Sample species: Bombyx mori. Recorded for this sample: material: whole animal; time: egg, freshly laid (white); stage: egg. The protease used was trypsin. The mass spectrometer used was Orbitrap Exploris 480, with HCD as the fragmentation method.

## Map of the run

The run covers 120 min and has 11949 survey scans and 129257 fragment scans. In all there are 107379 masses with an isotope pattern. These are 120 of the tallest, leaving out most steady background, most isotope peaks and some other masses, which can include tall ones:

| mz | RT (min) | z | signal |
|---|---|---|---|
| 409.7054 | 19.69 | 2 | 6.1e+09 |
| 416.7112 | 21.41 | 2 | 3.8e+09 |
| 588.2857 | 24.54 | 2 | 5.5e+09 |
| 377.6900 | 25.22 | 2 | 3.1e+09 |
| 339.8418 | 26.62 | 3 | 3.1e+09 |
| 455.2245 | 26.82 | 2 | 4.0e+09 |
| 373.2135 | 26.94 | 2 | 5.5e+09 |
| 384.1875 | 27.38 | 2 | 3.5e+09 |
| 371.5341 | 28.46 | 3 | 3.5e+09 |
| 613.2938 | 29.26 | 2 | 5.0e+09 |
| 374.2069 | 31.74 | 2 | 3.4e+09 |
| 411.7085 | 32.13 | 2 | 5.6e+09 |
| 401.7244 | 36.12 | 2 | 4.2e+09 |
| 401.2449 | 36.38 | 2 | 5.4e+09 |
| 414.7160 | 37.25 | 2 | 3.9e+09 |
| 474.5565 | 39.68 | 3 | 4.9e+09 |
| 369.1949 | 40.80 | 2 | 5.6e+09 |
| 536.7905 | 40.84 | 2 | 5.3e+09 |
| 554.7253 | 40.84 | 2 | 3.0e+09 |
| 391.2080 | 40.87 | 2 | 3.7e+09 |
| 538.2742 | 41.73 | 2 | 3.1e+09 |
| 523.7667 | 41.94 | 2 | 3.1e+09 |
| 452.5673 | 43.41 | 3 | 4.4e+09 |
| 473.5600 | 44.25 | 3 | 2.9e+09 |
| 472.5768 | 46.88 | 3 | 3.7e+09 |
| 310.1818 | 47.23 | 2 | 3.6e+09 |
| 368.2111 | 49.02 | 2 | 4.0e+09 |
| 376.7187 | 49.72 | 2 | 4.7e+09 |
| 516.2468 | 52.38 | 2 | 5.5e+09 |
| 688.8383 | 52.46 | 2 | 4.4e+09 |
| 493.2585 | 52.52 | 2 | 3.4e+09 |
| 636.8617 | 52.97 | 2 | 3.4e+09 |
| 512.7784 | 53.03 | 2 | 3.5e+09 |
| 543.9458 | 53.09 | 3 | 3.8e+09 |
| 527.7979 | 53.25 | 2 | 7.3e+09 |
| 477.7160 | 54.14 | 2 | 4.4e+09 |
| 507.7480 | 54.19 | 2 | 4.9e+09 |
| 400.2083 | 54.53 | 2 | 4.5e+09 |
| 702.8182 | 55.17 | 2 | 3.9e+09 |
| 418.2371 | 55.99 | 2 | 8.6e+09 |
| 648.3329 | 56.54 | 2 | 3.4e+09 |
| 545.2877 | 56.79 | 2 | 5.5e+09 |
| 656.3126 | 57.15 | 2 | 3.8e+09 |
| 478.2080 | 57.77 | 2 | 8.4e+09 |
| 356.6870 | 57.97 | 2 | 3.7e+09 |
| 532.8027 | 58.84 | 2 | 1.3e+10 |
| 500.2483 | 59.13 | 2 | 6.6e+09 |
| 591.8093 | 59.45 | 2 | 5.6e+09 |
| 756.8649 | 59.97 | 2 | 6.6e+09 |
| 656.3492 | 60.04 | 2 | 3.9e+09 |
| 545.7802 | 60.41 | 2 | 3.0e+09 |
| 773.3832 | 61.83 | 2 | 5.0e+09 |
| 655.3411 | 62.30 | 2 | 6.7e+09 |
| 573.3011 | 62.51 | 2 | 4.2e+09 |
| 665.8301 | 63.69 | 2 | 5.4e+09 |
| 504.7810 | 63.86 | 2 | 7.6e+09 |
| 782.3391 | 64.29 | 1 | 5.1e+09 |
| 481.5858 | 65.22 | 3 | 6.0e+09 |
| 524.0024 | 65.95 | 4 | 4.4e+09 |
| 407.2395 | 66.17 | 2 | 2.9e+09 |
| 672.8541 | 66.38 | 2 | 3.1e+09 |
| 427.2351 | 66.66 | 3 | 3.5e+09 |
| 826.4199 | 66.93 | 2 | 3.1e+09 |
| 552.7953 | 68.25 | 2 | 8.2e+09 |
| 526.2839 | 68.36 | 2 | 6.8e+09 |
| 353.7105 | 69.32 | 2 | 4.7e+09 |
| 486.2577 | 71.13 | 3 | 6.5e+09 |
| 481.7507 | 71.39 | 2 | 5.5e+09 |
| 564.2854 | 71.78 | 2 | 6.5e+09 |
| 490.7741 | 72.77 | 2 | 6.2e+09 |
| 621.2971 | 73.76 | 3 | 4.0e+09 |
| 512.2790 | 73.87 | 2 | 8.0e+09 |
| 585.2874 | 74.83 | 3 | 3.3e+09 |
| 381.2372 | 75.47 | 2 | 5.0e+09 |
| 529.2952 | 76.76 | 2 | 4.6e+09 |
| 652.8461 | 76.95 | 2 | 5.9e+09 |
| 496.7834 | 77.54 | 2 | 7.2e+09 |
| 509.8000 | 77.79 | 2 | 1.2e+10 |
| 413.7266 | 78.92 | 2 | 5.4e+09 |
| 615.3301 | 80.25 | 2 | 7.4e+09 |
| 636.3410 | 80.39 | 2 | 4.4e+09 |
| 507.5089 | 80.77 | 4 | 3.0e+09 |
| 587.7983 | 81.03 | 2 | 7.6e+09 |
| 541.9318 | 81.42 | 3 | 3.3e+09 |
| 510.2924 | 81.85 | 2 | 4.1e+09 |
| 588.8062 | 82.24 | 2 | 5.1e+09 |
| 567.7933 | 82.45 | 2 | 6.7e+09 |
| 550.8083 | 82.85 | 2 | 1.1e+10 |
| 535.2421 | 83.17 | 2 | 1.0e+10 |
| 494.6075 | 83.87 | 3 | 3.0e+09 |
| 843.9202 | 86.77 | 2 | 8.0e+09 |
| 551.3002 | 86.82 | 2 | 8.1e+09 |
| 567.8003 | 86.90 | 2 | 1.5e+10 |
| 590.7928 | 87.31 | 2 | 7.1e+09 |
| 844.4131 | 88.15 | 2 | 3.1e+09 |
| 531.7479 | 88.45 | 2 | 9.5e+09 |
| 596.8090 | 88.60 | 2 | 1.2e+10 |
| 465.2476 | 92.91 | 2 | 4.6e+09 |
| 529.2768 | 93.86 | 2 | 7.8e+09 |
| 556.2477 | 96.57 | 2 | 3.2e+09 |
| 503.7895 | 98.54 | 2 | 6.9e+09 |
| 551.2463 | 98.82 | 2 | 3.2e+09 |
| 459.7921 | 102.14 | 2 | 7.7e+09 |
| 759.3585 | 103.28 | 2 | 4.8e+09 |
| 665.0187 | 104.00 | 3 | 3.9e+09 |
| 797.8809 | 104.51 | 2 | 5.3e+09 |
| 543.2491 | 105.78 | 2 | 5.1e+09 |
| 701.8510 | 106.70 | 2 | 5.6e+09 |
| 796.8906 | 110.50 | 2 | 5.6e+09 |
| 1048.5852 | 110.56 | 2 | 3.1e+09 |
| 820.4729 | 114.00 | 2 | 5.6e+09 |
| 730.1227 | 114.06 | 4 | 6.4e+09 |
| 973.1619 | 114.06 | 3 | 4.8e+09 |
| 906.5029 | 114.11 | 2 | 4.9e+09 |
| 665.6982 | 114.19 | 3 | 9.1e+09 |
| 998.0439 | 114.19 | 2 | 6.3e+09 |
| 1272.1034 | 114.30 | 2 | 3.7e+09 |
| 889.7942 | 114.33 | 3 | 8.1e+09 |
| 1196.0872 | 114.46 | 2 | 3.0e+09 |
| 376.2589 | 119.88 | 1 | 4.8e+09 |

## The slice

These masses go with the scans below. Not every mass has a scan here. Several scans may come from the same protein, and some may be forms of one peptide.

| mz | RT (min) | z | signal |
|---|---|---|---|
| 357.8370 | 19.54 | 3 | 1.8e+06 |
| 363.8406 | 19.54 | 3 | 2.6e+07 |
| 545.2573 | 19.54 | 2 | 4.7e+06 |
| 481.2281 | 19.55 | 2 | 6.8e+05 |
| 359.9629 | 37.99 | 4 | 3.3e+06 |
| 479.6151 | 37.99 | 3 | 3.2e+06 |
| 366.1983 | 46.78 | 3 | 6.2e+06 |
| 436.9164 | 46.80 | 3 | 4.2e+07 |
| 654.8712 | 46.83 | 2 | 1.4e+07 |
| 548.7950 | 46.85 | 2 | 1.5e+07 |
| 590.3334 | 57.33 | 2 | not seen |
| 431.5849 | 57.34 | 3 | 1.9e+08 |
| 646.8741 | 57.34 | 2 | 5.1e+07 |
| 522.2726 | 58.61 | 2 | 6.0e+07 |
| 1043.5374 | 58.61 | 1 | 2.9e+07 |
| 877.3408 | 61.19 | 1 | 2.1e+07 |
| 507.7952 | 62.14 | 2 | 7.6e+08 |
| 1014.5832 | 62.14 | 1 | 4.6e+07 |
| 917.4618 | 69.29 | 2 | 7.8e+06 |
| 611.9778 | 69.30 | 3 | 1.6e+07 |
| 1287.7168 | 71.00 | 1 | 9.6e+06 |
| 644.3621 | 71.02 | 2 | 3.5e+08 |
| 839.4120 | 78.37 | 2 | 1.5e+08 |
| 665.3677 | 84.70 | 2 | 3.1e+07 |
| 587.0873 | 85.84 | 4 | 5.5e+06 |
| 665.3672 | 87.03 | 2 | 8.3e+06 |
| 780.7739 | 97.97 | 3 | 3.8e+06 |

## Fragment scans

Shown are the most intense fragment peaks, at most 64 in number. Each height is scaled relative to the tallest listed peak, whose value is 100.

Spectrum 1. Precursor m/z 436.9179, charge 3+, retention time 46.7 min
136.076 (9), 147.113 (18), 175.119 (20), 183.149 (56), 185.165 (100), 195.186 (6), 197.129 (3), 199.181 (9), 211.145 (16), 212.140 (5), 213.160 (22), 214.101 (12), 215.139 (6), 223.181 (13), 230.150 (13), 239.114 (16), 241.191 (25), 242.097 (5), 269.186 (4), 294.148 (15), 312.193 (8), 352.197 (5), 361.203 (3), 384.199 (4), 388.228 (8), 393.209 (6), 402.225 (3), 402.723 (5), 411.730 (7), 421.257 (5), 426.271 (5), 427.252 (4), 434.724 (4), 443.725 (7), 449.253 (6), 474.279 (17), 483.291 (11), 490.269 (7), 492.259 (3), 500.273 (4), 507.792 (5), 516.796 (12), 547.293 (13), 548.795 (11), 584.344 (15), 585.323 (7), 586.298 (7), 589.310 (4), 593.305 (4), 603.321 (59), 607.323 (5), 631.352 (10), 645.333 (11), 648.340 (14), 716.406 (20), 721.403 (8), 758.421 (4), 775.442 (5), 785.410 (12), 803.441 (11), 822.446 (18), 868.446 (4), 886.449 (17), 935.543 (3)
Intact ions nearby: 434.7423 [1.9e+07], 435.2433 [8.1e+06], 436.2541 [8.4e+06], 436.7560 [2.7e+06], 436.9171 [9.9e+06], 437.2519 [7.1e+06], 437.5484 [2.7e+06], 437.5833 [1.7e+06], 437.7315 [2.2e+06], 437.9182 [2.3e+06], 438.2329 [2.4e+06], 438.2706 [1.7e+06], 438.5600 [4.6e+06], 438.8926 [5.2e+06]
Plausible peptides:
- IVPITHTGPVM(ox)K - secure, 99%
Source protein: SHSP domain-containing protein (101736652, A0A8R1WFA8)
Peak assignments:
ion	m/z
y1	147.113
a2	185.165
b2	213.160
y2-CH4SO	230.150
y2	294.148
PIT internal	312.193
ITH internal	352.197
y7-CH4SO^2	361.203
y7-H2O^2	384.199
y7^2	393.209
y8-CH4SO^2	411.730
y4-CH4SO	426.271
y8-H2O^2	434.724
y8^2	443.725
PITH internal	449.253
y5-CH4SO	483.291
y4	490.269
y9^2	500.273
y10-CH4SO^2	516.796
y5	547.293
y10^2	548.795
y6-CH4SO	584.344
PITHTG internal	607.323
y6	648.340
y7-CH4SO	721.403
y8-CH4SO	822.446
y8-H2O	868.446
y8	886.449

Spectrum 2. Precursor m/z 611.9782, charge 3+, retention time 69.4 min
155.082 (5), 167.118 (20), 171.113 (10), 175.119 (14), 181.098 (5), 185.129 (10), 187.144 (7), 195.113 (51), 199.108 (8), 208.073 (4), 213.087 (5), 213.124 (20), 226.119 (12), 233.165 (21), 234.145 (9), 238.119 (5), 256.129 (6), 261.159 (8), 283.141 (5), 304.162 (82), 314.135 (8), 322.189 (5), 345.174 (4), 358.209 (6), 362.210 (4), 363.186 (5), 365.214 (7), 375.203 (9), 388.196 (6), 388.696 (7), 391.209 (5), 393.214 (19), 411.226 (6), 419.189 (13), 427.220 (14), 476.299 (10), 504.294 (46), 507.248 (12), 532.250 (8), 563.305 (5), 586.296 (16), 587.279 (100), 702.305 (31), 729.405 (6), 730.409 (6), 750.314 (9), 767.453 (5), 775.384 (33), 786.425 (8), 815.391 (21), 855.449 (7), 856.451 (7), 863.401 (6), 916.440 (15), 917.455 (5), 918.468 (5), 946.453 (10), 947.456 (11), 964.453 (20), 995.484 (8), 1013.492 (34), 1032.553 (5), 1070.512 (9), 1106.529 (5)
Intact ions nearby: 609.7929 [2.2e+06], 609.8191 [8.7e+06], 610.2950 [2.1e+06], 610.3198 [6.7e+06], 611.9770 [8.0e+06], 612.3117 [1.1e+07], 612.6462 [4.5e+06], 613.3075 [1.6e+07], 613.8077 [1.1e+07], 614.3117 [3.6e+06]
Plausible peptides:
- RYALPQGC(cam)LPDTVESK - secure, 99%
Source protein: SHSP domain-containing protein (101736652, A0A8R1WFA8)
Peak assignments:
ion	m/z
y2	234.145
y3-H2O	345.174
y3	363.186
y7^2	388.196
b3	391.209
a4	476.299
b4	504.294
y5	563.305
b6	729.405
y7	775.384
b7	786.425
a8	918.468
b8	946.453
b8 iso1	947.456

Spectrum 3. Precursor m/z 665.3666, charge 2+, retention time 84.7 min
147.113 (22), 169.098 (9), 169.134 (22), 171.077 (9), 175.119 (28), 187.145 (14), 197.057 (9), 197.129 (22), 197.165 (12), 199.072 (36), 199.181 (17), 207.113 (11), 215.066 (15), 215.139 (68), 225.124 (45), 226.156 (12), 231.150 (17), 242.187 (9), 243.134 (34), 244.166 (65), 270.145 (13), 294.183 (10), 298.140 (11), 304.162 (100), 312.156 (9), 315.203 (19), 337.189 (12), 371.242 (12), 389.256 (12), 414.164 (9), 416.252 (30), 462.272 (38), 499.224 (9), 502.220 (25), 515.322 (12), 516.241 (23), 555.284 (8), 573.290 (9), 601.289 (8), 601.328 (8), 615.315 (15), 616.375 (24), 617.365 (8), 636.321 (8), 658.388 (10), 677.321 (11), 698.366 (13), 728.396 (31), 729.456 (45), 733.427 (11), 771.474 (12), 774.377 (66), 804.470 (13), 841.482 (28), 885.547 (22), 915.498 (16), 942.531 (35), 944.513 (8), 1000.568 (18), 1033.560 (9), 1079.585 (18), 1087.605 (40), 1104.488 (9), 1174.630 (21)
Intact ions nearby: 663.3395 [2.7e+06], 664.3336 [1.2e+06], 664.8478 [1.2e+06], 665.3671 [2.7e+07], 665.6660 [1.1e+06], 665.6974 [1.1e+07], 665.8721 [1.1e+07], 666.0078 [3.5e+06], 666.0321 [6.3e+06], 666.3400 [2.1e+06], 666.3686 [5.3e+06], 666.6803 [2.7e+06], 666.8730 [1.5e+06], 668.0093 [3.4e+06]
Plausible peptides:
- (ac)-LSSDGVLTVTAPK - probable, 85%
Source protein: SHSP domain-containing protein (101736652, A0A8R1WFA8)
Peak assignments:
ion	m/z
y1	147.113
a2	215.139
b2-H2O	225.124
y2-H2O	226.156
b2	243.134
y2	244.166
TAP internal	270.145
b3-H2O	312.156
y3	315.203
y4	416.252
b5	502.220
y5	515.322
a6	573.290
b6	601.289
y6	616.375
y7	729.456
y9	885.547
y10	1000.568
y11	1087.605
y12	1174.630

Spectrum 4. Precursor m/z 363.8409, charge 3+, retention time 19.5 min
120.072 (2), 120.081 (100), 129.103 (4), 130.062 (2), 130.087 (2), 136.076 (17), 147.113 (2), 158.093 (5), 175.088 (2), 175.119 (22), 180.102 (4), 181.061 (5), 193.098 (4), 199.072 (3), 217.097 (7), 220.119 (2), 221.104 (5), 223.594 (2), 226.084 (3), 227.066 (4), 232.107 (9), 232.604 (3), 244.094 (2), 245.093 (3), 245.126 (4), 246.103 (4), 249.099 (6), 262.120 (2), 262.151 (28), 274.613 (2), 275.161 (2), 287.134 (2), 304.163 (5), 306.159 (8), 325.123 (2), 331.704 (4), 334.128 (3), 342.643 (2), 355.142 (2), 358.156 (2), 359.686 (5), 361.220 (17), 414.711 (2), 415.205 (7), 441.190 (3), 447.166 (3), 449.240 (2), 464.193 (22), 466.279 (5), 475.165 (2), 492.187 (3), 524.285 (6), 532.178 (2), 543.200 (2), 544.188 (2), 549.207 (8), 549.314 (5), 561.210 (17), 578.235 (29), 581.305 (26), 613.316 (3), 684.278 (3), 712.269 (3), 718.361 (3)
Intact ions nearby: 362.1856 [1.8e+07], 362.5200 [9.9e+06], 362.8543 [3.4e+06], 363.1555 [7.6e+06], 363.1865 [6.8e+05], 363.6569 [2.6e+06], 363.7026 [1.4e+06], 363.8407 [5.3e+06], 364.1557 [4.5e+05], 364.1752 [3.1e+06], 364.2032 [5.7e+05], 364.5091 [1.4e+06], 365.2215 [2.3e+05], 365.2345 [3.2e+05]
Plausible peptides:
- QDQHGYVSR - secure, 99%
Source protein: SHSP domain-containing protein (101736652, A0A8R1WFA8)
Peak assignments:
ion	m/z
Y immonium	136.076
y1-NH3	158.093
y1	175.119
b2-H2O	226.084
b2-NH3	227.066
b2	244.094
y2-NH3	245.126
b4-H2O^2	246.103
y2	262.151
b5-H2O^2	274.613
y6^2	359.686
y3	361.220
y7-H2O^2	414.711
y7-NH3^2	415.205
b4-NH3	492.187
y4	524.285
b5-NH3	549.207
y5	581.305
b6-NH3	712.269
y6	718.361

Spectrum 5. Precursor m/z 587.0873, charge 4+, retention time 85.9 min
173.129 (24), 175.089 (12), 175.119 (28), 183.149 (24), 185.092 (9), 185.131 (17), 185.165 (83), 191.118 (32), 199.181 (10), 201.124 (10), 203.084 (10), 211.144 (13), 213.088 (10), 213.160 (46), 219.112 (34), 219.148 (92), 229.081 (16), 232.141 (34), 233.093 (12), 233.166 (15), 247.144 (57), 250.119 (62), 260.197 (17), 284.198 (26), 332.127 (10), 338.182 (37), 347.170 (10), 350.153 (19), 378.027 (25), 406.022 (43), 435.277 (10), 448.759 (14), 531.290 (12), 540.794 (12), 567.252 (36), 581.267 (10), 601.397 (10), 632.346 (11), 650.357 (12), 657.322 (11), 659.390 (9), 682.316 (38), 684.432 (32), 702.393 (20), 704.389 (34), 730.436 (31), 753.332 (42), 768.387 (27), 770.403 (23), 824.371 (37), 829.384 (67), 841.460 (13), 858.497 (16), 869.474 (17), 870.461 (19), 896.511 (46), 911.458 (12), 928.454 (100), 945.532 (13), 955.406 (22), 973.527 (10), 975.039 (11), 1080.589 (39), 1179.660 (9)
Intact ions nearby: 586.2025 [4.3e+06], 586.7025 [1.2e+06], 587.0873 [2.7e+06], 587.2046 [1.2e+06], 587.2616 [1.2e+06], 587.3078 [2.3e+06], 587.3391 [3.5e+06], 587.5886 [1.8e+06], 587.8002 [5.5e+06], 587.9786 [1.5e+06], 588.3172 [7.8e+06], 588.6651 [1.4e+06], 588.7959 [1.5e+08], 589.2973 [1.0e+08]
Plausible peptides:
- VLALPSTGEK(cam)IVPITHTGPVMK - outside chance, 35%
Source protein: SHSP domain-containing protein (101736652, A0A8R1WFA8), if the peptide is right
Peak assignments:
ion	m/z
a2	185.165
b2	213.160
b3	284.198
y10^2	540.794
y6	632.346
y18^3	650.357
y13-H2O^2	730.436
y8	870.461
y18^2	975.039
y10	1080.589
y11	1179.660

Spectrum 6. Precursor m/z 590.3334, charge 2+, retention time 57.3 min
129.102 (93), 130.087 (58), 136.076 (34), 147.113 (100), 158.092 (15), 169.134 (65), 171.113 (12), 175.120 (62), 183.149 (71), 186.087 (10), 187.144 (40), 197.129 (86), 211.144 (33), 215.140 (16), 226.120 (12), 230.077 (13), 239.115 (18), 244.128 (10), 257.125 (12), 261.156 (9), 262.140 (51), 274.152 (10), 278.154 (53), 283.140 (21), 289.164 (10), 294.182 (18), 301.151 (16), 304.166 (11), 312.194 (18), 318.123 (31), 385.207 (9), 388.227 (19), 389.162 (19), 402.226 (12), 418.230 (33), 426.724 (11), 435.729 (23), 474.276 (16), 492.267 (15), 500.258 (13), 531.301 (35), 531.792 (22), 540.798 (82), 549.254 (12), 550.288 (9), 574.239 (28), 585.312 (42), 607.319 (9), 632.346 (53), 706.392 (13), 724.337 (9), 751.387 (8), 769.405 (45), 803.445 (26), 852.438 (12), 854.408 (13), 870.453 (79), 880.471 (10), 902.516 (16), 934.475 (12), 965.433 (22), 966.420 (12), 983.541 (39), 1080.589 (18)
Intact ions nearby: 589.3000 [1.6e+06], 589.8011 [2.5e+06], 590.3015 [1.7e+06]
Plausible peptides:
- VPITHTGPVMK - secure, 99%
Source protein: SHSP domain-containing protein (101736652, A0A8R1WFA8)
Peak assignments:
ion	m/z
y1-H2O	129.102
y1-NH3	130.087
y1	147.113
a2	169.134
PI-CO internal	183.149
IT-CO internal	187.144
b2	197.129
PI internal	211.144
IT internal	215.140
TH internal	239.115
y2	278.154
PIT-H2O internal	294.182
PIT internal	312.194
y7^2	385.207
b8^2	402.226
y8-H2O^2	426.724
y8^2	435.729
y4	474.276
y9^2	492.267
y5	531.301
y10-H2O^2	531.792
y10^2	540.798
PITHTG internal	607.319
y6	632.346
b7	706.392
y7-H2O	751.387
y7	769.405
b8	803.445
y8-H2O	852.438
y8	870.453
b9	902.516
y9	983.541
y10	1080.589

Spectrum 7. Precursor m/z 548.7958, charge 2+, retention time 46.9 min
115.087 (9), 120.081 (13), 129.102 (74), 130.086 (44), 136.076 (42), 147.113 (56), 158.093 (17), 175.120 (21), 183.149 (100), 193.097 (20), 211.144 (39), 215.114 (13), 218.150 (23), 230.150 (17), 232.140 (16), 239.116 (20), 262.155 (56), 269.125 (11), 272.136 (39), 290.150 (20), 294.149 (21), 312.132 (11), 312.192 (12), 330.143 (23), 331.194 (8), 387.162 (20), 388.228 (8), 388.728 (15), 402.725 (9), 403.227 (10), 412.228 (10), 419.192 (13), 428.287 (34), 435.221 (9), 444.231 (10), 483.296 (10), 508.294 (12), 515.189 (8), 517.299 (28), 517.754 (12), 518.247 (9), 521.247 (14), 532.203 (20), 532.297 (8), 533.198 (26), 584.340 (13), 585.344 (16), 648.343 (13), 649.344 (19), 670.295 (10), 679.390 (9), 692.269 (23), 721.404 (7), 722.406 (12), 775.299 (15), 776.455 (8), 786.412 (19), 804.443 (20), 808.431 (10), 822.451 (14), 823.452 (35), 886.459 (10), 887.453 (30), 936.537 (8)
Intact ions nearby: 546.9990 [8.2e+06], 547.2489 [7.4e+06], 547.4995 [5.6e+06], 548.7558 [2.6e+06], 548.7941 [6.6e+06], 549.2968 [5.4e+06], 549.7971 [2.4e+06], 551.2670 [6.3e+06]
Against scan 1, this peptide measures about 212.15 Da lighter. Shared peaks include that scan's y1, y2 and y6.
Plausible peptides:
- PITHTGPVM(ox)K - secure, 99%
Source protein: SHSP domain-containing protein (101736652, A0A8R1WFA8)
Peak assignments:
ion	m/z
y1-H2O	129.102
y1-NH3	130.086
y1	147.113
a2	183.149
b2	211.144
y2-CH4SO	230.150
y2	294.149
b3	312.192
y5-CH4SO	483.296
y6-CH4SO	584.340
y6	648.343
y7-CH4SO	721.404
y8-CH4SO	822.451

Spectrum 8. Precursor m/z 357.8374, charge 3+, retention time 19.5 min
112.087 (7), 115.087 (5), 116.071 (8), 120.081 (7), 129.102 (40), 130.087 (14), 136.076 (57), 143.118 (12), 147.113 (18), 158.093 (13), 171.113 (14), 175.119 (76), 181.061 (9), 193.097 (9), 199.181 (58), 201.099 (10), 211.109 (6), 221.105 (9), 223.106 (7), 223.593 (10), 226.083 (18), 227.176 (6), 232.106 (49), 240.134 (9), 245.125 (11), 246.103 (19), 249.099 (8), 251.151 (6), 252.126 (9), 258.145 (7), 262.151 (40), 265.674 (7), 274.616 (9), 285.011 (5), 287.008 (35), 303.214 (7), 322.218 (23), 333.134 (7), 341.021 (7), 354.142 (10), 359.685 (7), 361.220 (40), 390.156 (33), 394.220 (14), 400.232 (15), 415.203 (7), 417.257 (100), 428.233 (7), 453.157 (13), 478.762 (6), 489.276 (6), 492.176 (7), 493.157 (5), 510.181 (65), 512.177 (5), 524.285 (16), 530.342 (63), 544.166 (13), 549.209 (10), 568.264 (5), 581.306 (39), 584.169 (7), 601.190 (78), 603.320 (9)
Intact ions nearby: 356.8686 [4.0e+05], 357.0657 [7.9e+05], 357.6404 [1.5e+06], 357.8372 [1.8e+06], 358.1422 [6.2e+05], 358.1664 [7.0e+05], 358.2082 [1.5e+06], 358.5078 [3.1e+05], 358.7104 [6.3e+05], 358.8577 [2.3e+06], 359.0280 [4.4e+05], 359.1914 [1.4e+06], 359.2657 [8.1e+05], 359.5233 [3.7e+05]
Against scan 4, this peptide measures about 18.01 Da lighter. Recurring here: scan 4's y1, y2, y3, y4, y5 and y6^2. Moved by the same mass: that scan's b2 to 226.083.
Plausible peptides:
- QD(-h2o)QHGYVSR - probable, 85%
Source protein: SHSP domain-containing protein (101736652, A0A8R1WFA8)
Peak assignments:
ion	m/z
R-NH3 immonium	112.087
Y immonium	136.076
y1-NH3	158.093
y1	175.119
b2	226.083
y2-NH3	245.125
b4^2	246.103
y2	262.151
b5^2	274.616
b3	354.142
y6^2	359.685
y3	361.220
y7-NH3^2	415.203
y4	524.285
y5	581.306

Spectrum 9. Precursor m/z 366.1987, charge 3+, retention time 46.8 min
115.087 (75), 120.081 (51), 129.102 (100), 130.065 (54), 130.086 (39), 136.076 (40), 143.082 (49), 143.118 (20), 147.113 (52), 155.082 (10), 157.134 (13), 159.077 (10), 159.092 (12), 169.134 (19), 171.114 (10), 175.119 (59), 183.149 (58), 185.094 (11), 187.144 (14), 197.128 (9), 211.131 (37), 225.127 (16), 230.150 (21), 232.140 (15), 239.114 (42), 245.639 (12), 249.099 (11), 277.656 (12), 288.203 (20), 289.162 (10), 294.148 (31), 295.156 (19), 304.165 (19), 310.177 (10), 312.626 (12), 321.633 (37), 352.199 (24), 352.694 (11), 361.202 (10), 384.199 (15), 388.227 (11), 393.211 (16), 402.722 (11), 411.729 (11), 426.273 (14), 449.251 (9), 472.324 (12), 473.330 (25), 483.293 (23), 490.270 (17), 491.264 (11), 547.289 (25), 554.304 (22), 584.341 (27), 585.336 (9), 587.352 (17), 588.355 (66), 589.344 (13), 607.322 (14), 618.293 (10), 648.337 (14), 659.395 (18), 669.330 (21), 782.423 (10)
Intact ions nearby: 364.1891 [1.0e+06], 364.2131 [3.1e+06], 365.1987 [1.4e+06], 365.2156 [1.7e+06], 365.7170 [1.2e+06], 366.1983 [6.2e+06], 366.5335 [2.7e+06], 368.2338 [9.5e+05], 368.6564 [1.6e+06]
The same neutral mass as scan 7, in a different charge state and at about the same time. Recurring here: scan 7's y1, y2 and y6.
Plausible peptides:
- PITHTGPVM(ox)K - secure, 99%
Source protein: SHSP domain-containing protein (101736652, A0A8R1WFA8)
Peak assignments:
ion	m/z
y1-H2O	129.102
y1-NH3	130.086
y1	147.113
a2	183.149
b4^2	225.127
y2-CH4SO	230.150
y4^2	245.639
y2	294.148
b6-H2O^2	295.156
b6^2	304.165
ITH internal	352.199
b7^2	352.694
y7-H2O^2	384.199
y3	393.211
y4-CH4SO	426.273
b4	449.251
y5-CH4SO	483.293
y4	490.270
y9-H2O^2	491.264
y5	547.289
y6-CH4SO	584.341
b6	607.322
y6	648.337

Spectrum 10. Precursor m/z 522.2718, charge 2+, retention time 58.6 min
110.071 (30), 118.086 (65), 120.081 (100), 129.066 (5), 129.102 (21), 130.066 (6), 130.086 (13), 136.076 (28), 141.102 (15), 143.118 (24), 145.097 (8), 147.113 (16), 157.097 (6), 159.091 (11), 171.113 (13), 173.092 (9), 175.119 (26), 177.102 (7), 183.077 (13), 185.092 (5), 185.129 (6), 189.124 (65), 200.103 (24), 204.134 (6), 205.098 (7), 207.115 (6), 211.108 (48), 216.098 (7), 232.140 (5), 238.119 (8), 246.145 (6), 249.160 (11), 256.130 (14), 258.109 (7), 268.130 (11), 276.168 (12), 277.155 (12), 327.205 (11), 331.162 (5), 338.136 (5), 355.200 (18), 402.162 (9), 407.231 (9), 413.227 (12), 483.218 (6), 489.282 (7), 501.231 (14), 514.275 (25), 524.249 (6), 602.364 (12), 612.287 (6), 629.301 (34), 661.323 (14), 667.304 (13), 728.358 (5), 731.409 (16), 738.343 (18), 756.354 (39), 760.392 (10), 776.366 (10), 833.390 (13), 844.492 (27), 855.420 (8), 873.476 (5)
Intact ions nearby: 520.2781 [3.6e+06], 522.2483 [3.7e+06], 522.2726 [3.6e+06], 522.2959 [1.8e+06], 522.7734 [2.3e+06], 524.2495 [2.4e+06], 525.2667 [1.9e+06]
Plausible peptides:
- VGSQEPSAVAV - secure, 99%
Source protein: SHSP domain-containing protein (101736652, A0A8R1WFA8)
Peak assignments:
ion	m/z
y1	118.086
a2	129.102
b2	157.097
y2-H2O	171.113
y2	189.124
PSA-H2O internal	238.119
PSA internal	256.130
PSAV internal	355.200
GSQE internal	402.162
b5-H2O	483.218
b5	501.231
b7-H2O	667.304
a8	728.358
b8-H2O	738.343
b8	756.354
b9	855.420

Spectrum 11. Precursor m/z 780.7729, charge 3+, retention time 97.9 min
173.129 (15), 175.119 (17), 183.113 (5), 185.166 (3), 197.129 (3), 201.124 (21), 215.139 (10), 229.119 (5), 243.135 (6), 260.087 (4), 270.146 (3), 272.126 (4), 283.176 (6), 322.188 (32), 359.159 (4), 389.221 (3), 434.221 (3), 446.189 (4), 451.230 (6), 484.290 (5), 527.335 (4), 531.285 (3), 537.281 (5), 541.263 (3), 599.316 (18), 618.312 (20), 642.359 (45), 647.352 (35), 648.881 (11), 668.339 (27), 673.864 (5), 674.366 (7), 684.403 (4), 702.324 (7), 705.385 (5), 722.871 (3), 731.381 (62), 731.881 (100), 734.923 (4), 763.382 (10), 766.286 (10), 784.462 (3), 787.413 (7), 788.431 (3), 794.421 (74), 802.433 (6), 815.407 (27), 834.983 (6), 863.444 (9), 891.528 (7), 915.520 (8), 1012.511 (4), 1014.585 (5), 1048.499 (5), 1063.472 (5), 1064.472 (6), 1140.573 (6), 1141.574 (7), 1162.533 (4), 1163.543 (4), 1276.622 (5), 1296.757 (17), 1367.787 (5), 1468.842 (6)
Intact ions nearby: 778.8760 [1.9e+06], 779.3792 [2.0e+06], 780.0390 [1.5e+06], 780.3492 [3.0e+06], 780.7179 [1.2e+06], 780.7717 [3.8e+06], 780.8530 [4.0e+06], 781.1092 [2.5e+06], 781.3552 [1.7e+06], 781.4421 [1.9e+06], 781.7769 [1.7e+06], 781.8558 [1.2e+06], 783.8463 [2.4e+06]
Plausible peptides:
- LSSDGVLTVTAPK(cam)VLALPSTGEK - favoured, 75%
Source protein: SHSP domain-containing protein (101736652, A0A8R1WFA8), if the peptide is right
Peak assignments:
ion	m/z
a2	173.129
b2-H2O	183.113
b2	201.124
SDG internal	260.087
b3-H2O	270.146
DGV internal	272.126
SDGV internal	359.159
y4	434.221
b6-H2O	541.263
y6	618.312
y12^2	648.881
y13^2	684.403
y14^2	734.923
y15^2	784.462
y8	802.433
y16^2	834.983
y17^2	891.528
y9	915.520
y10	1014.585
y12	1296.757
y13	1367.787
y14	1468.842

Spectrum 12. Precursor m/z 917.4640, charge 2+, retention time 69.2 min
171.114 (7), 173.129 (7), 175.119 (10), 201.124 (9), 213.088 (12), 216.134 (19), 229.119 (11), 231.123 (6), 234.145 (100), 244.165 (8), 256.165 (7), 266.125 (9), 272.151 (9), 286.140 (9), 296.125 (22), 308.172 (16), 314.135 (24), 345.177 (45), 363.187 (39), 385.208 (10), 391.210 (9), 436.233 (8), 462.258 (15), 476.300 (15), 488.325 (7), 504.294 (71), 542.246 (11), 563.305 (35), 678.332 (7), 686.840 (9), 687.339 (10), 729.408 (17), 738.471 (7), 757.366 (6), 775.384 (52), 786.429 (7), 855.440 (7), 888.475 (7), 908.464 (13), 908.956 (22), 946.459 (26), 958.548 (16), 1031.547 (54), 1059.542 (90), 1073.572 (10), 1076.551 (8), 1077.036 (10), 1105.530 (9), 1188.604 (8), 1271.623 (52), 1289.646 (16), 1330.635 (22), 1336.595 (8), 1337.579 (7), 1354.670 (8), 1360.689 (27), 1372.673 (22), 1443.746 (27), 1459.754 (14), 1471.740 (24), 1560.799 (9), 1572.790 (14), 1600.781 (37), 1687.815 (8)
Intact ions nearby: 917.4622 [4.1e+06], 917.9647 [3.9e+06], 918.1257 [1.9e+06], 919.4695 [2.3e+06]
Same neutral mass as scan 2, at another charge and at about the same time. Recurring here: that scan's b4, b6, b7, b8, y2, y3, y5 and y7.
Plausible peptides:
- RYALPQGC(cam)LPDTVESK - secure, 99%
Source protein: SHSP domain-containing protein (101736652, A0A8R1WFA8)
Peak assignments:
ion	m/z
TV-CO internal	173.129
TV internal	201.124
PD internal	213.088
y2-H2O	216.134
VE internal	229.119
y2	234.145
PDT-H2O internal	296.125
PDT internal	314.135
y3-H2O	345.177
y3	363.187
b3	391.210
y4	462.258
a4	476.300
b4	504.294
PDTVE internal	542.246
y5	563.305
y6	678.332
b12^2	686.840
b12^2 iso1	687.339
b6	729.408
y7	775.384
b7	786.429
y8	888.475
prec-H2O^2	908.464
prec-NH3^2	908.956
b8	946.459
a9	1031.547
b9	1059.542
y10	1105.530
b11	1271.623
y12	1330.635
b12-H2O	1354.670
b12	1372.673
a13	1443.746
b13	1471.740
a14	1572.790
b14	1600.781
b15	1687.815

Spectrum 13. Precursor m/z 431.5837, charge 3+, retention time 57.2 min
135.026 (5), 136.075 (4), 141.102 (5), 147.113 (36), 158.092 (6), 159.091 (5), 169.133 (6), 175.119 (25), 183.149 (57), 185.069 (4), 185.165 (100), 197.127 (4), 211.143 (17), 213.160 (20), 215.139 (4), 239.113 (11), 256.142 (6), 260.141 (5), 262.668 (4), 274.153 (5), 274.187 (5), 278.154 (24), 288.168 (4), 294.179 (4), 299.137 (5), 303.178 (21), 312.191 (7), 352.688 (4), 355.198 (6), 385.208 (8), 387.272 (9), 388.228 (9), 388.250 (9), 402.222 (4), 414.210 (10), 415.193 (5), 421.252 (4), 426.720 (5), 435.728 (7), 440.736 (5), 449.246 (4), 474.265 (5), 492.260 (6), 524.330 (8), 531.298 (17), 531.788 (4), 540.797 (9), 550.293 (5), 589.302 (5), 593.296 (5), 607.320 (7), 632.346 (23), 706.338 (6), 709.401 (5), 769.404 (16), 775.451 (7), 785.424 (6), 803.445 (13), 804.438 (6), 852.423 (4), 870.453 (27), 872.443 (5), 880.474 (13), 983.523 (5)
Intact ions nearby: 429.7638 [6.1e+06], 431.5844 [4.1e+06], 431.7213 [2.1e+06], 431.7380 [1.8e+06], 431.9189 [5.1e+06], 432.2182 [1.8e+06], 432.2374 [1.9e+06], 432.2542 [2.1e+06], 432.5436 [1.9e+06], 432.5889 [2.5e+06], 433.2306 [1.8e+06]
Compared with scan 1, this peptide measures about 16.00 Da lighter. The peaks in common include that scan's b2 and y1. Moved by the same mass, divided by the ion's charge: that scan's y2 to 278.154, y5 to 531.298, y6 to 632.346, y7^2 to 385.208, y8 to 870.453.
Plausible peptides:
- IVPITHTGPVMK - secure, 99%
Source protein: SHSP domain-containing protein (101736652, A0A8R1WFA8)
Peak assignments:
ion	m/z
y1	147.113
VP-CO internal	169.133
PI-CO internal	183.149
a2	185.165
VP internal	197.127
PI internal	211.143
b2	213.160
IT internal	215.139
TH internal	239.113
y2-H2O	260.141
y2	278.154
PIT-H2O internal	294.179
PIT internal	312.191
TGPV internal	355.198
y7^2	385.208
y8-H2O^2	426.720
y8^2	435.728
y5	531.298
y10-H2O^2	531.788
y10^2	540.797
PITHTG internal	607.320
y6	632.346
y7	769.404
y8	870.453
y9	983.523

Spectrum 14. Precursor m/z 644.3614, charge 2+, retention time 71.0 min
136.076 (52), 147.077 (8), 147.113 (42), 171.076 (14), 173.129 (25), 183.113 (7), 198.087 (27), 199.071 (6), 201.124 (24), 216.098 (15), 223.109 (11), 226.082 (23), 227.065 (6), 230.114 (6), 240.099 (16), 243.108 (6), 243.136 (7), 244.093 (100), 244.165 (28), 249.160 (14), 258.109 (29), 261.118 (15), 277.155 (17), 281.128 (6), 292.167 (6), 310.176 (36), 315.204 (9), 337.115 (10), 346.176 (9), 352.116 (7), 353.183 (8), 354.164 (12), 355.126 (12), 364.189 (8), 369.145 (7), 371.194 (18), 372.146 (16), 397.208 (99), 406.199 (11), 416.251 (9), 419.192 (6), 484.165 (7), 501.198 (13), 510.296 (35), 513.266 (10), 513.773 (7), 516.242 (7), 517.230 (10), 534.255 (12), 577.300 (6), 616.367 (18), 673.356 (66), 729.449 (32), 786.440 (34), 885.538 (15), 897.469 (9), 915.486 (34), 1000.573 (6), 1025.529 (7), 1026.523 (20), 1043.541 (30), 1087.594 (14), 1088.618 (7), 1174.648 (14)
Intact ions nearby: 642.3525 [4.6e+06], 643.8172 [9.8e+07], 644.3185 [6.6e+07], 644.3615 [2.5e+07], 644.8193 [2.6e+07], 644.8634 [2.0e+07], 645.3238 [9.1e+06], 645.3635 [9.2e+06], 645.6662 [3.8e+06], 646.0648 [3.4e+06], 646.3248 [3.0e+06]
Relative to scan 3, this peptide measures about 42.01 Da lighter. The peaks in common include scan 3's y3, y4, y6, y7, y9, y10, y11 and y12. Moved by the same mass: scan 3's b2 to 201.124.
Plausible peptides:
- LSSDGVLTVTAPK - secure, 99%
Source protein: SHSP domain-containing protein (101736652, A0A8R1WFA8)
Peak assignments:
ion	m/z
y1	147.113
a2	173.129
b2-H2O	183.113
b2	201.124
y2	244.165
y3	315.204
y4	416.251
y6	616.367
y7	729.449
y9	885.538
y10	1000.573
y11	1087.594
y12	1174.648
Probably mixed in: DQQEIYISYK, charge 2, m/z 643.82; its peaks: b2 244.093, y2 310.176, y3 397.208, b4 501.198, y4 510.296, y5 673.356, y6 786.440, y7 915.486, y8 1043.541

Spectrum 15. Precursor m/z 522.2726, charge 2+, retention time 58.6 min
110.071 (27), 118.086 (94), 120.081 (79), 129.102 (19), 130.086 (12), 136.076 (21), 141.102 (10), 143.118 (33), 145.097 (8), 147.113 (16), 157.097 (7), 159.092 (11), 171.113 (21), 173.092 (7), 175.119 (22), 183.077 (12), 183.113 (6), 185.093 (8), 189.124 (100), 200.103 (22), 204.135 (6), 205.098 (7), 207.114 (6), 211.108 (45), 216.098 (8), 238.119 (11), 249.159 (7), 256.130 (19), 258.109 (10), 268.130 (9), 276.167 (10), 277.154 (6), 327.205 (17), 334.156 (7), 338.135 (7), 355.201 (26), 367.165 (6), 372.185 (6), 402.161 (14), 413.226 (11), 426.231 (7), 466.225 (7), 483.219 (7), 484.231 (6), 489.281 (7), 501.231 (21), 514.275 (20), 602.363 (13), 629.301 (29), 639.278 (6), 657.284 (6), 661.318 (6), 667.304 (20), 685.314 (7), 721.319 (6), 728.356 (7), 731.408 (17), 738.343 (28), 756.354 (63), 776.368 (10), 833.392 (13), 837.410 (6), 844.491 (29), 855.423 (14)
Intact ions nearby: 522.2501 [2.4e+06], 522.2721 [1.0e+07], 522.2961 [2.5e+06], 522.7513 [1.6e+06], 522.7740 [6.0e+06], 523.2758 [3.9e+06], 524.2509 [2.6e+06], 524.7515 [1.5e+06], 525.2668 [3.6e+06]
Same precursor as scan 10 and at about the same time. Recurring here: that scan's b2, b5, b8, b9, y1 and y2.
Plausible peptides:
- VGSQEPSAVAV - secure, 99%
Source protein: SHSP domain-containing protein (101736652, A0A8R1WFA8)
Peak assignments:
ion	m/z
y1	118.086
a2	129.102
b2	157.097
y2-H2O	171.113
y2	189.124
PSA-H2O internal	238.119
PSA internal	256.130
PSAV internal	355.201
b4	372.185
GSQE internal	402.161
b5-H2O	483.219
b5	501.231
b7-H2O	667.304
b7	685.314
a8	728.356
b8-H2O	738.343
b8	756.354
b9-H2O	837.410
b9	855.423

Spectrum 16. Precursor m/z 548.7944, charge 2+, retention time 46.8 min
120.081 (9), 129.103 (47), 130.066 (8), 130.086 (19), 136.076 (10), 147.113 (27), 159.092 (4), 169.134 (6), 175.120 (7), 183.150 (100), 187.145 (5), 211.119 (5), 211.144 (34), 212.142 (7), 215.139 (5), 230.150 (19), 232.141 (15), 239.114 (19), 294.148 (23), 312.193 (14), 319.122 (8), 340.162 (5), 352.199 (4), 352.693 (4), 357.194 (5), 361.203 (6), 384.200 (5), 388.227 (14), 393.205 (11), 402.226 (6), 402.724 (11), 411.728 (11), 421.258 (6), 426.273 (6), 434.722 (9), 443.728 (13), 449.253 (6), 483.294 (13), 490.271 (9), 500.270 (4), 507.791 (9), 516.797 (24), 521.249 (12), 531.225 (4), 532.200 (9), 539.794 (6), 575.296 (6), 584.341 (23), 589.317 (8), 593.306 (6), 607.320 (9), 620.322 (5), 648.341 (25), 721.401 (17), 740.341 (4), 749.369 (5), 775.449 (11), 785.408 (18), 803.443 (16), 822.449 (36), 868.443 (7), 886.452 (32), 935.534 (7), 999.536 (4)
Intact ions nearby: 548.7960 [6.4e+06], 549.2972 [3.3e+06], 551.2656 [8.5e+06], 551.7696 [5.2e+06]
Same neutral mass as scan 9, at another charge and at about the same time. Recurring here: scan 9's b4, b6, b7^2, y1, y2, y4 and y6.
Plausible peptides:
- PITHTGPVM(ox)K - secure, 99%
Source protein: SHSP domain-containing protein (101736652, A0A8R1WFA8)
Peak assignments:
ion	m/z
y1-H2O	129.103
y1-NH3	130.086
y1	147.113
a2	183.150
IT-CO internal	187.145
TH-CO internal	211.119
b2	211.144
IT internal	215.139
y2-CH4SO	230.150
TH internal	239.114
y2	294.148
b3	312.193
THT internal	340.162
ITH internal	352.199
b7^2	352.693
y7-CH4SO^2	361.203
y7-H2O^2	384.200
y7^2	393.205
b8^2	402.226
y8-CH4SO^2	411.728
a4	421.258
y4-CH4SO	426.273
y8-H2O^2	434.722
y8^2	443.728
b4	449.253
y5-CH4SO	483.294
y4	490.271
y9^2	500.270
prec-CH4SO^2	516.797
prec-H2O^2	539.794
y6-CH4SO	584.341
b6-H2O	589.317
b6	607.320
y6	648.341
y7-CH4SO	721.401
a8	775.449
y7	785.408
b8	803.443
y8-CH4SO	822.449
y8-H2O	868.443
y8	886.452
y9-CH4SO	935.534
y9	999.536

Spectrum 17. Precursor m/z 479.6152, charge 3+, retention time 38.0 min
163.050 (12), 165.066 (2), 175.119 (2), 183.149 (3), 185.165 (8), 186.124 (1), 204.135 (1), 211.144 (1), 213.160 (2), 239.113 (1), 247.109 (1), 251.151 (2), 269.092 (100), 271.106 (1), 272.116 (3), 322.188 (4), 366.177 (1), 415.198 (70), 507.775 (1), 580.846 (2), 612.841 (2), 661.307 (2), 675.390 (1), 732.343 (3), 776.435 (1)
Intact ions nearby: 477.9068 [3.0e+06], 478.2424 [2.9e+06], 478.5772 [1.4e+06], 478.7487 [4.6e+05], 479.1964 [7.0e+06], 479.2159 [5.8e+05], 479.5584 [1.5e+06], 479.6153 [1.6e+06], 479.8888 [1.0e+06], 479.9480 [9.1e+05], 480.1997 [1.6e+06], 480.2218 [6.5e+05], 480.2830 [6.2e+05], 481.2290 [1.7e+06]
Compared with scan 1, the neutral mass is about 128.09 Da heavier. Shared peaks include scan 1's b2. Shifted by that mass, divided by the ion's charge: that scan's y5 to 675.390 (y6 here), y6 to 776.435 (y7 here), y8^2 to 507.775 (y9^2 here), y10^2 to 612.841 (y11^2 here).
Plausible peptides:
- IVPITHTGPVM(ox)KK - probable, 90%
Source protein: SHSP domain-containing protein (101736652, A0A8R1WFA8)
Peak assignments:
ion	m/z
a2	185.165
b2	213.160
y9^2	507.775
y11-CH4SO^2	580.846
y11^2	612.841
y6	675.390
y7	776.435

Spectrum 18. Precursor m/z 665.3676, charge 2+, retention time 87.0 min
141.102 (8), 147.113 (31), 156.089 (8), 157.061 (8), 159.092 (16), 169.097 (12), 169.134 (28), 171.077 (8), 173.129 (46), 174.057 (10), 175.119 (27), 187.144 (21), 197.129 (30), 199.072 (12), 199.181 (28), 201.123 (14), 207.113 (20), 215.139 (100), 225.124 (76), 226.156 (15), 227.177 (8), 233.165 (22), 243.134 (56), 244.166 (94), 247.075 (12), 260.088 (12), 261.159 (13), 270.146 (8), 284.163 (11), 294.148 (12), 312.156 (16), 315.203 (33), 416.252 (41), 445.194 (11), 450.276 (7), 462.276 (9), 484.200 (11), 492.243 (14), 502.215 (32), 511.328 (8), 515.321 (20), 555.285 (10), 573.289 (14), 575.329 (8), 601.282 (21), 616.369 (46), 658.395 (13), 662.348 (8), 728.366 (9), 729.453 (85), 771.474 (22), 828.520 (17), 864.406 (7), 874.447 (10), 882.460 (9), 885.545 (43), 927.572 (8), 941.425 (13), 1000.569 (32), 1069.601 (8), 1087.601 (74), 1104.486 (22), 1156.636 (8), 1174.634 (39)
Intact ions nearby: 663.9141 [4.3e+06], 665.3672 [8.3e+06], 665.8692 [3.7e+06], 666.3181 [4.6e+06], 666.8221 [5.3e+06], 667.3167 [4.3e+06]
The same precursor as scan 3, but 2 min later. Recurring here: scan 3's y4, y5, y6, y7, y9, y10, y11 and y12.
Plausible peptides:
- (ac)-LSSDGVLTVTAPK - favoured, 75%
Source protein: SHSP domain-containing protein (101736652, A0A8R1WFA8), if the peptide is right
Peak assignments:
ion	m/z
AP-CO internal	141.102
y1	147.113
AP internal	169.097
TV-CO internal	173.129
TV internal	201.123
a2	215.139
b2-H2O	225.124
y2-H2O	226.156
b2	243.134
y2	244.166
SDG internal	260.088
TAP internal	270.146
b3-H2O	312.156
y3	315.203
y4	416.252
b4	445.194
b5-H2O	484.200
b5	502.215
y5	515.321
a6	573.289
b6	601.282
y6	616.369
y7	729.453
y8	828.520
y9	885.545
y10	1000.569
y11-H2O	1069.601
y11	1087.601
y12	1174.634

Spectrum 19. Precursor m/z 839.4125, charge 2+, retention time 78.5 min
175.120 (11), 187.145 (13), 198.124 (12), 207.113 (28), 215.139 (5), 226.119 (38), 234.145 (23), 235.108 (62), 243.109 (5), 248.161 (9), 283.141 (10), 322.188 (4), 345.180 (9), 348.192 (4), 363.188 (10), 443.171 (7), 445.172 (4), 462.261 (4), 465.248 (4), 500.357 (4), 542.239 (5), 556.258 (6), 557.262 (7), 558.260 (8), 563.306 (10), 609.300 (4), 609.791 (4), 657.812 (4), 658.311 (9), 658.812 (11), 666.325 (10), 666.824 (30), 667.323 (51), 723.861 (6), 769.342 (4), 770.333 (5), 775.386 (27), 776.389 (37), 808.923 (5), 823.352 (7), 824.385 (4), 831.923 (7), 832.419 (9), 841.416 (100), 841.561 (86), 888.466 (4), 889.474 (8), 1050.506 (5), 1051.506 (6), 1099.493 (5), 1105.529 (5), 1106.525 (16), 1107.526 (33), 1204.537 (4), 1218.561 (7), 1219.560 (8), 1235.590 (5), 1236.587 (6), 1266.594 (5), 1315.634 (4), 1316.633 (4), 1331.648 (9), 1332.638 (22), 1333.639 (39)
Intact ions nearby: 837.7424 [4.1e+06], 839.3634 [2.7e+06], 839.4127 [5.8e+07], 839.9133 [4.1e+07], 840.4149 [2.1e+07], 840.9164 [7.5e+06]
Compared with scan 2, this peptide measures about 156.10 Da lighter. Shared peaks include that scan's y2, y3, y5 and y7. Moved by the same mass: that scan's b3 to 235.108 (b2 here), b4 to 348.192 (b3 here).
Plausible peptides:
- YALPQGC(cam)LPDTVESK - secure, 99%
Source protein: SHSP domain-containing protein (101736652, A0A8R1WFA8)
Peak assignments:
ion	m/z
a2	207.113
y2	234.145
b2	235.108
PQG internal	283.141
y3-H2O	345.180
b3	348.192
y3	363.188
PQGC(cam) internal	443.171
y4	462.261
PQGC(cam)L internal	556.258
y5	563.306
y7	775.386
y8	888.466
y10	1105.529
b12	1315.634
b12 iso1	1316.633

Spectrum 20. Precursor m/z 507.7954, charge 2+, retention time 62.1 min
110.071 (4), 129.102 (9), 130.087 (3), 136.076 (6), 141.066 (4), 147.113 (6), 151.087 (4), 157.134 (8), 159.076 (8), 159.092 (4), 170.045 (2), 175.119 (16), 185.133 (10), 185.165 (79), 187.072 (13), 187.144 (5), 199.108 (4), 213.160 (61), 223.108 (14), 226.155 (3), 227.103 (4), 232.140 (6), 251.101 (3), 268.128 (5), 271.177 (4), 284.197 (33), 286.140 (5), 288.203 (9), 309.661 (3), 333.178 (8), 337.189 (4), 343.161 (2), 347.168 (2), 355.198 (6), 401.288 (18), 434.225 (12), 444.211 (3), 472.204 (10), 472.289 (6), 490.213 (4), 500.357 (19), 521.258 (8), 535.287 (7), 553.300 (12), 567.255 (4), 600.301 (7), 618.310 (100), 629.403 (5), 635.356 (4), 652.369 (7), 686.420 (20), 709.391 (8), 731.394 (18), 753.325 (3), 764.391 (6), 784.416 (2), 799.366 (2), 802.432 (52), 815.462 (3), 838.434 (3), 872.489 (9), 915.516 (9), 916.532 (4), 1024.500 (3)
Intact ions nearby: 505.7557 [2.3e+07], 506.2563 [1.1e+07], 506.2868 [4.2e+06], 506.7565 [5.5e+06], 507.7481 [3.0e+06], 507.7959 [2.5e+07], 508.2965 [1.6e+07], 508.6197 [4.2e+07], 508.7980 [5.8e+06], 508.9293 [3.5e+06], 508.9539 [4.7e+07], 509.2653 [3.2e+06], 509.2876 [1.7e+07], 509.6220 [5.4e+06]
Plausible peptides:
- VLALPSTGEK - secure, 99%
Source protein: SHSP domain-containing protein (101736652, A0A8R1WFA8)
Peak assignments:
ion	m/z
y1-H2O	129.102
y1-NH3	130.087
TG-H2O internal	141.066
y1	147.113
TG internal	159.076
a2	185.165
GE internal	187.072
b2	213.160
PST-H2O internal	268.128
b3	284.197
PST internal	286.140
y6^2	309.661
y3	333.178
PSTG internal	343.161
y4	434.225
PSTGE internal	472.204
y5	521.258
y6-H2O	600.301
y6	618.310
y7	731.394
y8-H2O	784.416
y8	802.432
y9	915.516
Probably mixed in: KPEPTVGEGEVLIR, charge 3, m/z 508.62; its peaks: y1 175.119, b2 226.155, y2 288.203, b3 355.198, y3 401.288, y4 500.357, b5 553.300, y5 629.403, b6 652.369, y6 686.420, b7 709.391, y7 815.462, b8 838.434, y8 872.489, b10 1024.500

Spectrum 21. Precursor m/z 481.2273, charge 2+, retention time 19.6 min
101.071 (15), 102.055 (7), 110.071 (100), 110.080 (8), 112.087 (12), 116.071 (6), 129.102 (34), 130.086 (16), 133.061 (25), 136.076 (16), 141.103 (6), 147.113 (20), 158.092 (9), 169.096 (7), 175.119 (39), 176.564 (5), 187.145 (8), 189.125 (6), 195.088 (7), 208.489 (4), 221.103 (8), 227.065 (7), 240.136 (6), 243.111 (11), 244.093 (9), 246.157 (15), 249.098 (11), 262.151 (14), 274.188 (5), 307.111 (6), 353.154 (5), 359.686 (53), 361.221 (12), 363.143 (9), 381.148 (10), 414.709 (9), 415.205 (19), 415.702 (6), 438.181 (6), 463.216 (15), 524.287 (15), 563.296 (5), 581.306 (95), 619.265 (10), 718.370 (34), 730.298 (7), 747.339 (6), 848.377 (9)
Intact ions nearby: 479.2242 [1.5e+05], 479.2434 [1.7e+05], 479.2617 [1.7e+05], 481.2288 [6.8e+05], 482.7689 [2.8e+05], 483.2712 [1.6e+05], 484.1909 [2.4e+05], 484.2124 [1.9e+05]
Against scan 4, this peptide measures about 128.06 Da lighter. The two peak together, so the shorter may have broken off the longer in the ion source. Shared peaks include scan 4's y1, y2, y3, y4, y5, y6 and y6^2.
Plausible peptides:
- DQHGYVSR - secure, 99%
Source protein: SHSP domain-containing protein (101736652, A0A8R1WFA8)
Peak assignments:
ion	m/z
Q immonium	101.071
H immonium	110.071
R-NH3 immonium	112.087
Y immonium	136.076
y1-NH3	158.092
y1	175.119
HG internal	195.088
b2-NH3	227.065
b2	244.093
y2	262.151
a3	353.154
y6^2	359.686
y3	361.221
b3-H2O	363.143
b3	381.148
y7-H2O^2	414.709
y7-NH3^2	415.205
b4	438.181
y4	524.287
y5-H2O	563.296
y5	581.306
y6	718.370

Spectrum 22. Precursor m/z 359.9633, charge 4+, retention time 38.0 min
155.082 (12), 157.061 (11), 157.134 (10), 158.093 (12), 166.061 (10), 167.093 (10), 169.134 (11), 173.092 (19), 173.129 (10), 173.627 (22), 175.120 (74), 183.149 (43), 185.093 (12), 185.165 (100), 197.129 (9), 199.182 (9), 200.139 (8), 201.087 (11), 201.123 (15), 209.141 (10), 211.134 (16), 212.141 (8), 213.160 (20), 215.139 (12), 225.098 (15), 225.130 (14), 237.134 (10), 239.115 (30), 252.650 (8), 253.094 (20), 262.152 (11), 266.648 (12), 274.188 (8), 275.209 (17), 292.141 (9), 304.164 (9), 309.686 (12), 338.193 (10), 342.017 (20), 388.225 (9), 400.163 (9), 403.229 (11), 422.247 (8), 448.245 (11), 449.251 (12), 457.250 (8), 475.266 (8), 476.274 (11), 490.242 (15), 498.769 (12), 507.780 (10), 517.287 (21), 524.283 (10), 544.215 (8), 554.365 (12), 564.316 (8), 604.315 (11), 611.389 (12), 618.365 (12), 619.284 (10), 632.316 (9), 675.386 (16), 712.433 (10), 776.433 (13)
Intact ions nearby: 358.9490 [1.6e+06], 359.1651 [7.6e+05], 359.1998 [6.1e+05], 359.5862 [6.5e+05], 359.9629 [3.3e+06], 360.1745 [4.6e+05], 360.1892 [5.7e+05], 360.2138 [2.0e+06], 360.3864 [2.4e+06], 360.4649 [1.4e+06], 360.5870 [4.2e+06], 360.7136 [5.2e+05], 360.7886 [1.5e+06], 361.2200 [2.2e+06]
Same neutral mass as scan 17, at another charge and at about the same time. Recurring here: scan 17's b2, y6 and y7.
Plausible peptides:
- IVPITHTGPVM(ox)KK - secure, 99%
Source protein: SHSP domain-containing protein (101736652, A0A8R1WFA8)
Peak assignments:
ion	m/z
a2	185.165
b2	213.160
y2	275.209
y5^2	309.686
y6^2	338.193
y3	422.247
y8-H2O^2	448.245
PITH internal	449.251
y8^2	457.250
y9-H2O^2	498.769
y5-CH4SO	554.365
y10^2	564.316
y6-CH4SO	611.389
y5	618.365
y6	675.386
y7-CH4SO	712.433
y7	776.433

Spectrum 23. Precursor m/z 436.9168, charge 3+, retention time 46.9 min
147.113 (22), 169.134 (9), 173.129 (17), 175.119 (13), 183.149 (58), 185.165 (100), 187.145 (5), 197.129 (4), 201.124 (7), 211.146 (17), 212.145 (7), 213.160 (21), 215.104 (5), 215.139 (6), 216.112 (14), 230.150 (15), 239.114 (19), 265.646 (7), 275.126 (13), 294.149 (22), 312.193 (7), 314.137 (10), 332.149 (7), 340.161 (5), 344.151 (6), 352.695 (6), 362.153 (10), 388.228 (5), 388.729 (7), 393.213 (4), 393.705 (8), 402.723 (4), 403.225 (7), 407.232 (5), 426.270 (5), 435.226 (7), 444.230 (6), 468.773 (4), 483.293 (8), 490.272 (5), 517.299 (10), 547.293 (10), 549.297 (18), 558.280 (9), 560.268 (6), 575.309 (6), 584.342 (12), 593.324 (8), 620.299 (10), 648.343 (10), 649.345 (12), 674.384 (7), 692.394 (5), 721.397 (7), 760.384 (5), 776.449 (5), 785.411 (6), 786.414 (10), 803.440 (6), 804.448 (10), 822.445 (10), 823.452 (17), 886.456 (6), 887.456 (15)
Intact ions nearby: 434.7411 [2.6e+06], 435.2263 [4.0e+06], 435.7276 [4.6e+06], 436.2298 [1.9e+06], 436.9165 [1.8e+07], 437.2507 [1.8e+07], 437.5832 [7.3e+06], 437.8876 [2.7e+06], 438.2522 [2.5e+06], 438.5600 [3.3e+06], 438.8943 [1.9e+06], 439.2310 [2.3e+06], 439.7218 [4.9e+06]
The same precursor as scan 1 and at about the same time. The peaks in common include scan 1's b2, y1, y2, y4, y5, y6 and y8.
Plausible peptides:
- IVPITHTGPVM(ox)K - secure, 99%
Source protein: SHSP domain-containing protein (101736652, A0A8R1WFA8)
Peak assignments:
ion	m/z
y1	147.113
a2	185.165
b2	213.160
y2-CH4SO	230.150
y2	294.149
PIT internal	312.193
THT internal	340.161
y3	393.213
y4-CH4SO	426.270
y5-CH4SO	483.293
y4	490.272
y5	547.293
y6-CH4SO	584.342
y6	648.343
y7-CH4SO	721.397
y7	785.411
y8-CH4SO	822.445
y8	886.456

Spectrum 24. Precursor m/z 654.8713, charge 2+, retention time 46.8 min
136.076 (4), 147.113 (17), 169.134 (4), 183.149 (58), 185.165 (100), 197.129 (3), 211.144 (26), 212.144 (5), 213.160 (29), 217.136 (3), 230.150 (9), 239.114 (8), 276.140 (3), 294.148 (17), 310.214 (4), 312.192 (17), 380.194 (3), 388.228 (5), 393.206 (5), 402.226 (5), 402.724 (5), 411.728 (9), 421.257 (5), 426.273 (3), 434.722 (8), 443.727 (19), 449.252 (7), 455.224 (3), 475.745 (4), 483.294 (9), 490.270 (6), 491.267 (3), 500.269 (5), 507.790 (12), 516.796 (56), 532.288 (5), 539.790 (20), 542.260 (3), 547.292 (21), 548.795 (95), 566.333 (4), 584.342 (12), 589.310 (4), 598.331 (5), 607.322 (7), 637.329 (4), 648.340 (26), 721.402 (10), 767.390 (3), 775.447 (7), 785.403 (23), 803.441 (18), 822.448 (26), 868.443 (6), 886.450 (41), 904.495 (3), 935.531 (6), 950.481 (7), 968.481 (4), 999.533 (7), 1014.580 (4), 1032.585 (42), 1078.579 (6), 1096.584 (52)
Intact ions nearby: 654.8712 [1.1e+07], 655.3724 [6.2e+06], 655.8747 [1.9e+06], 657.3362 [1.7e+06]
The same neutral mass as scan 23, in a different charge state and at about the same time. Shared peaks include scan 23's b2, y1, y2, y4, y5, y6, y7 and y8.
Plausible peptides:
- IVPITHTGPVM(ox)K - secure, 99%
Source protein: SHSP domain-containing protein (101736652, A0A8R1WFA8)
Peak assignments:
ion	m/z
y1	147.113
VP-CO internal	169.134
PI-CO internal	183.149
a2	185.165
VP internal	197.129
PI internal	211.144
b2	213.160
y2-CH4SO	230.150
TH internal	239.114
y2-H2O	276.140
y2	294.148
b3	310.214
PIT internal	312.192
y7^2	393.206
y8-CH4SO^2	411.728
y4-CH4SO	426.273
y8-H2O^2	434.722
y8^2	443.727
PITH internal	449.252
y5-CH4SO	483.294
y4	490.270
y9-H2O^2	491.267
y9^2	500.269
y10-CH4SO^2	516.796
y10-H2O^2	539.790
y5	547.292
y10^2	548.795
y11-CH4SO^2	566.333
y6-CH4SO	584.342
y11^2	598.331
PITHTG internal	607.322
y6	648.340
y7-CH4SO	721.402
y7-H2O	767.390
y7	785.403
y8-CH4SO	822.448
y8-H2O	868.443
y8	886.450
y9-CH4SO	935.531
y9	999.533
y10-CH4SO	1032.585
y10-H2O	1078.579
y10	1096.584

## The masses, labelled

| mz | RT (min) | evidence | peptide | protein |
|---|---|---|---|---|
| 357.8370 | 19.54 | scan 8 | QD(-h2o)QHGYVSR | SHSP domain-containing protein (A0A8R1WFA8) |
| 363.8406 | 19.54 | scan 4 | QDQHGYVSR | SHSP domain-containing protein (A0A8R1WFA8) |
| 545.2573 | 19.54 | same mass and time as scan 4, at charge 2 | QDQHGYVSR | SHSP domain-containing protein (A0A8R1WFA8) |
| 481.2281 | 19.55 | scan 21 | DQHGYVSR | SHSP domain-containing protein (A0A8R1WFA8) |
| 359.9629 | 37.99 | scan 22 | IVPITHTGPVM(ox)KK | SHSP domain-containing protein (A0A8R1WFA8) |
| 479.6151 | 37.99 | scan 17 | IVPITHTGPVM(ox)KK | SHSP domain-containing protein (A0A8R1WFA8) |
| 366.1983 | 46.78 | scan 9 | PITHTGPVM(ox)K | SHSP domain-containing protein (A0A8R1WFA8) |
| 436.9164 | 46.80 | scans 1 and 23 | IVPITHTGPVM(ox)K | SHSP domain-containing protein (A0A8R1WFA8) |
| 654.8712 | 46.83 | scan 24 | IVPITHTGPVM(ox)K | SHSP domain-containing protein (A0A8R1WFA8) |
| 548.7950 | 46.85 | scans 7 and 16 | PITHTGPVM(ox)K | SHSP domain-containing protein (A0A8R1WFA8) |
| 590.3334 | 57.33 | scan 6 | VPITHTGPVMK | SHSP domain-containing protein (A0A8R1WFA8) |
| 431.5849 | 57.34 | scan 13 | IVPITHTGPVMK | SHSP domain-containing protein (A0A8R1WFA8) |
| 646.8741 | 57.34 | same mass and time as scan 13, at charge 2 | IVPITHTGPVMK | SHSP domain-containing protein (A0A8R1WFA8) |
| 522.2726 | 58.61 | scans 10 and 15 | VGSQEPSAVAV | SHSP domain-containing protein (A0A8R1WFA8) |
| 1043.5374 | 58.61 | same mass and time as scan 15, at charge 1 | VGSQEPSAVAV | SHSP domain-containing protein (A0A8R1WFA8) |
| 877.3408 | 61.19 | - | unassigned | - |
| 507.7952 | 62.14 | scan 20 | VLALPSTGEK | SHSP domain-containing protein (A0A8R1WFA8) |
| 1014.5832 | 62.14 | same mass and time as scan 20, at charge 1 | VLALPSTGEK | SHSP domain-containing protein (A0A8R1WFA8) |
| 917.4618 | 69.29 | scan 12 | RYALPQGC(cam)LPDTVESK | SHSP domain-containing protein (A0A8R1WFA8) |
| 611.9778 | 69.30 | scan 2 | RYALPQGC(cam)LPDTVESK | SHSP domain-containing protein (A0A8R1WFA8) |
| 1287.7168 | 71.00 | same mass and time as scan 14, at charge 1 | LSSDGVLTVTAPK | SHSP domain-containing protein (A0A8R1WFA8) |
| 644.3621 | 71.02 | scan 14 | LSSDGVLTVTAPK | SHSP domain-containing protein (A0A8R1WFA8) |
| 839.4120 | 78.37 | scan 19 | YALPQGC(cam)LPDTVESK | SHSP domain-containing protein (A0A8R1WFA8) |
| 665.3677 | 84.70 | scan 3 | (ac)-LSSDGVLTVTAPK | SHSP domain-containing protein (A0A8R1WFA8) |
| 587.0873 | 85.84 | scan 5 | VLALPSTGEK(cam)IVPITHTGPVMK (only a guess) | SHSP domain-containing protein (A0A8R1WFA8), if the peptide is right |
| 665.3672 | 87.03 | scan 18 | (ac)-LSSDGVLTVTAPK (uncertain) | SHSP domain-containing protein (A0A8R1WFA8), if the peptide is right |
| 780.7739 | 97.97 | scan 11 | LSSDGVLTVTAPK(cam)VLALPSTGEK (uncertain) | SHSP domain-containing protein (A0A8R1WFA8), if the peptide is right |

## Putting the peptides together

- Scans 1, 2, 3, 4, 6, 7, 8, 9, 10, 12, 13, 14, 15, 16, 17, 19, 20, 21, 22, 23 and 24: 11 peptides of SHSP domain-containing protein (101736652, A0A8R1WFA8). These scans cover residues 135-143 and 148-210 of its 210 residues. Scans 5, 11 and 18 may belong here too.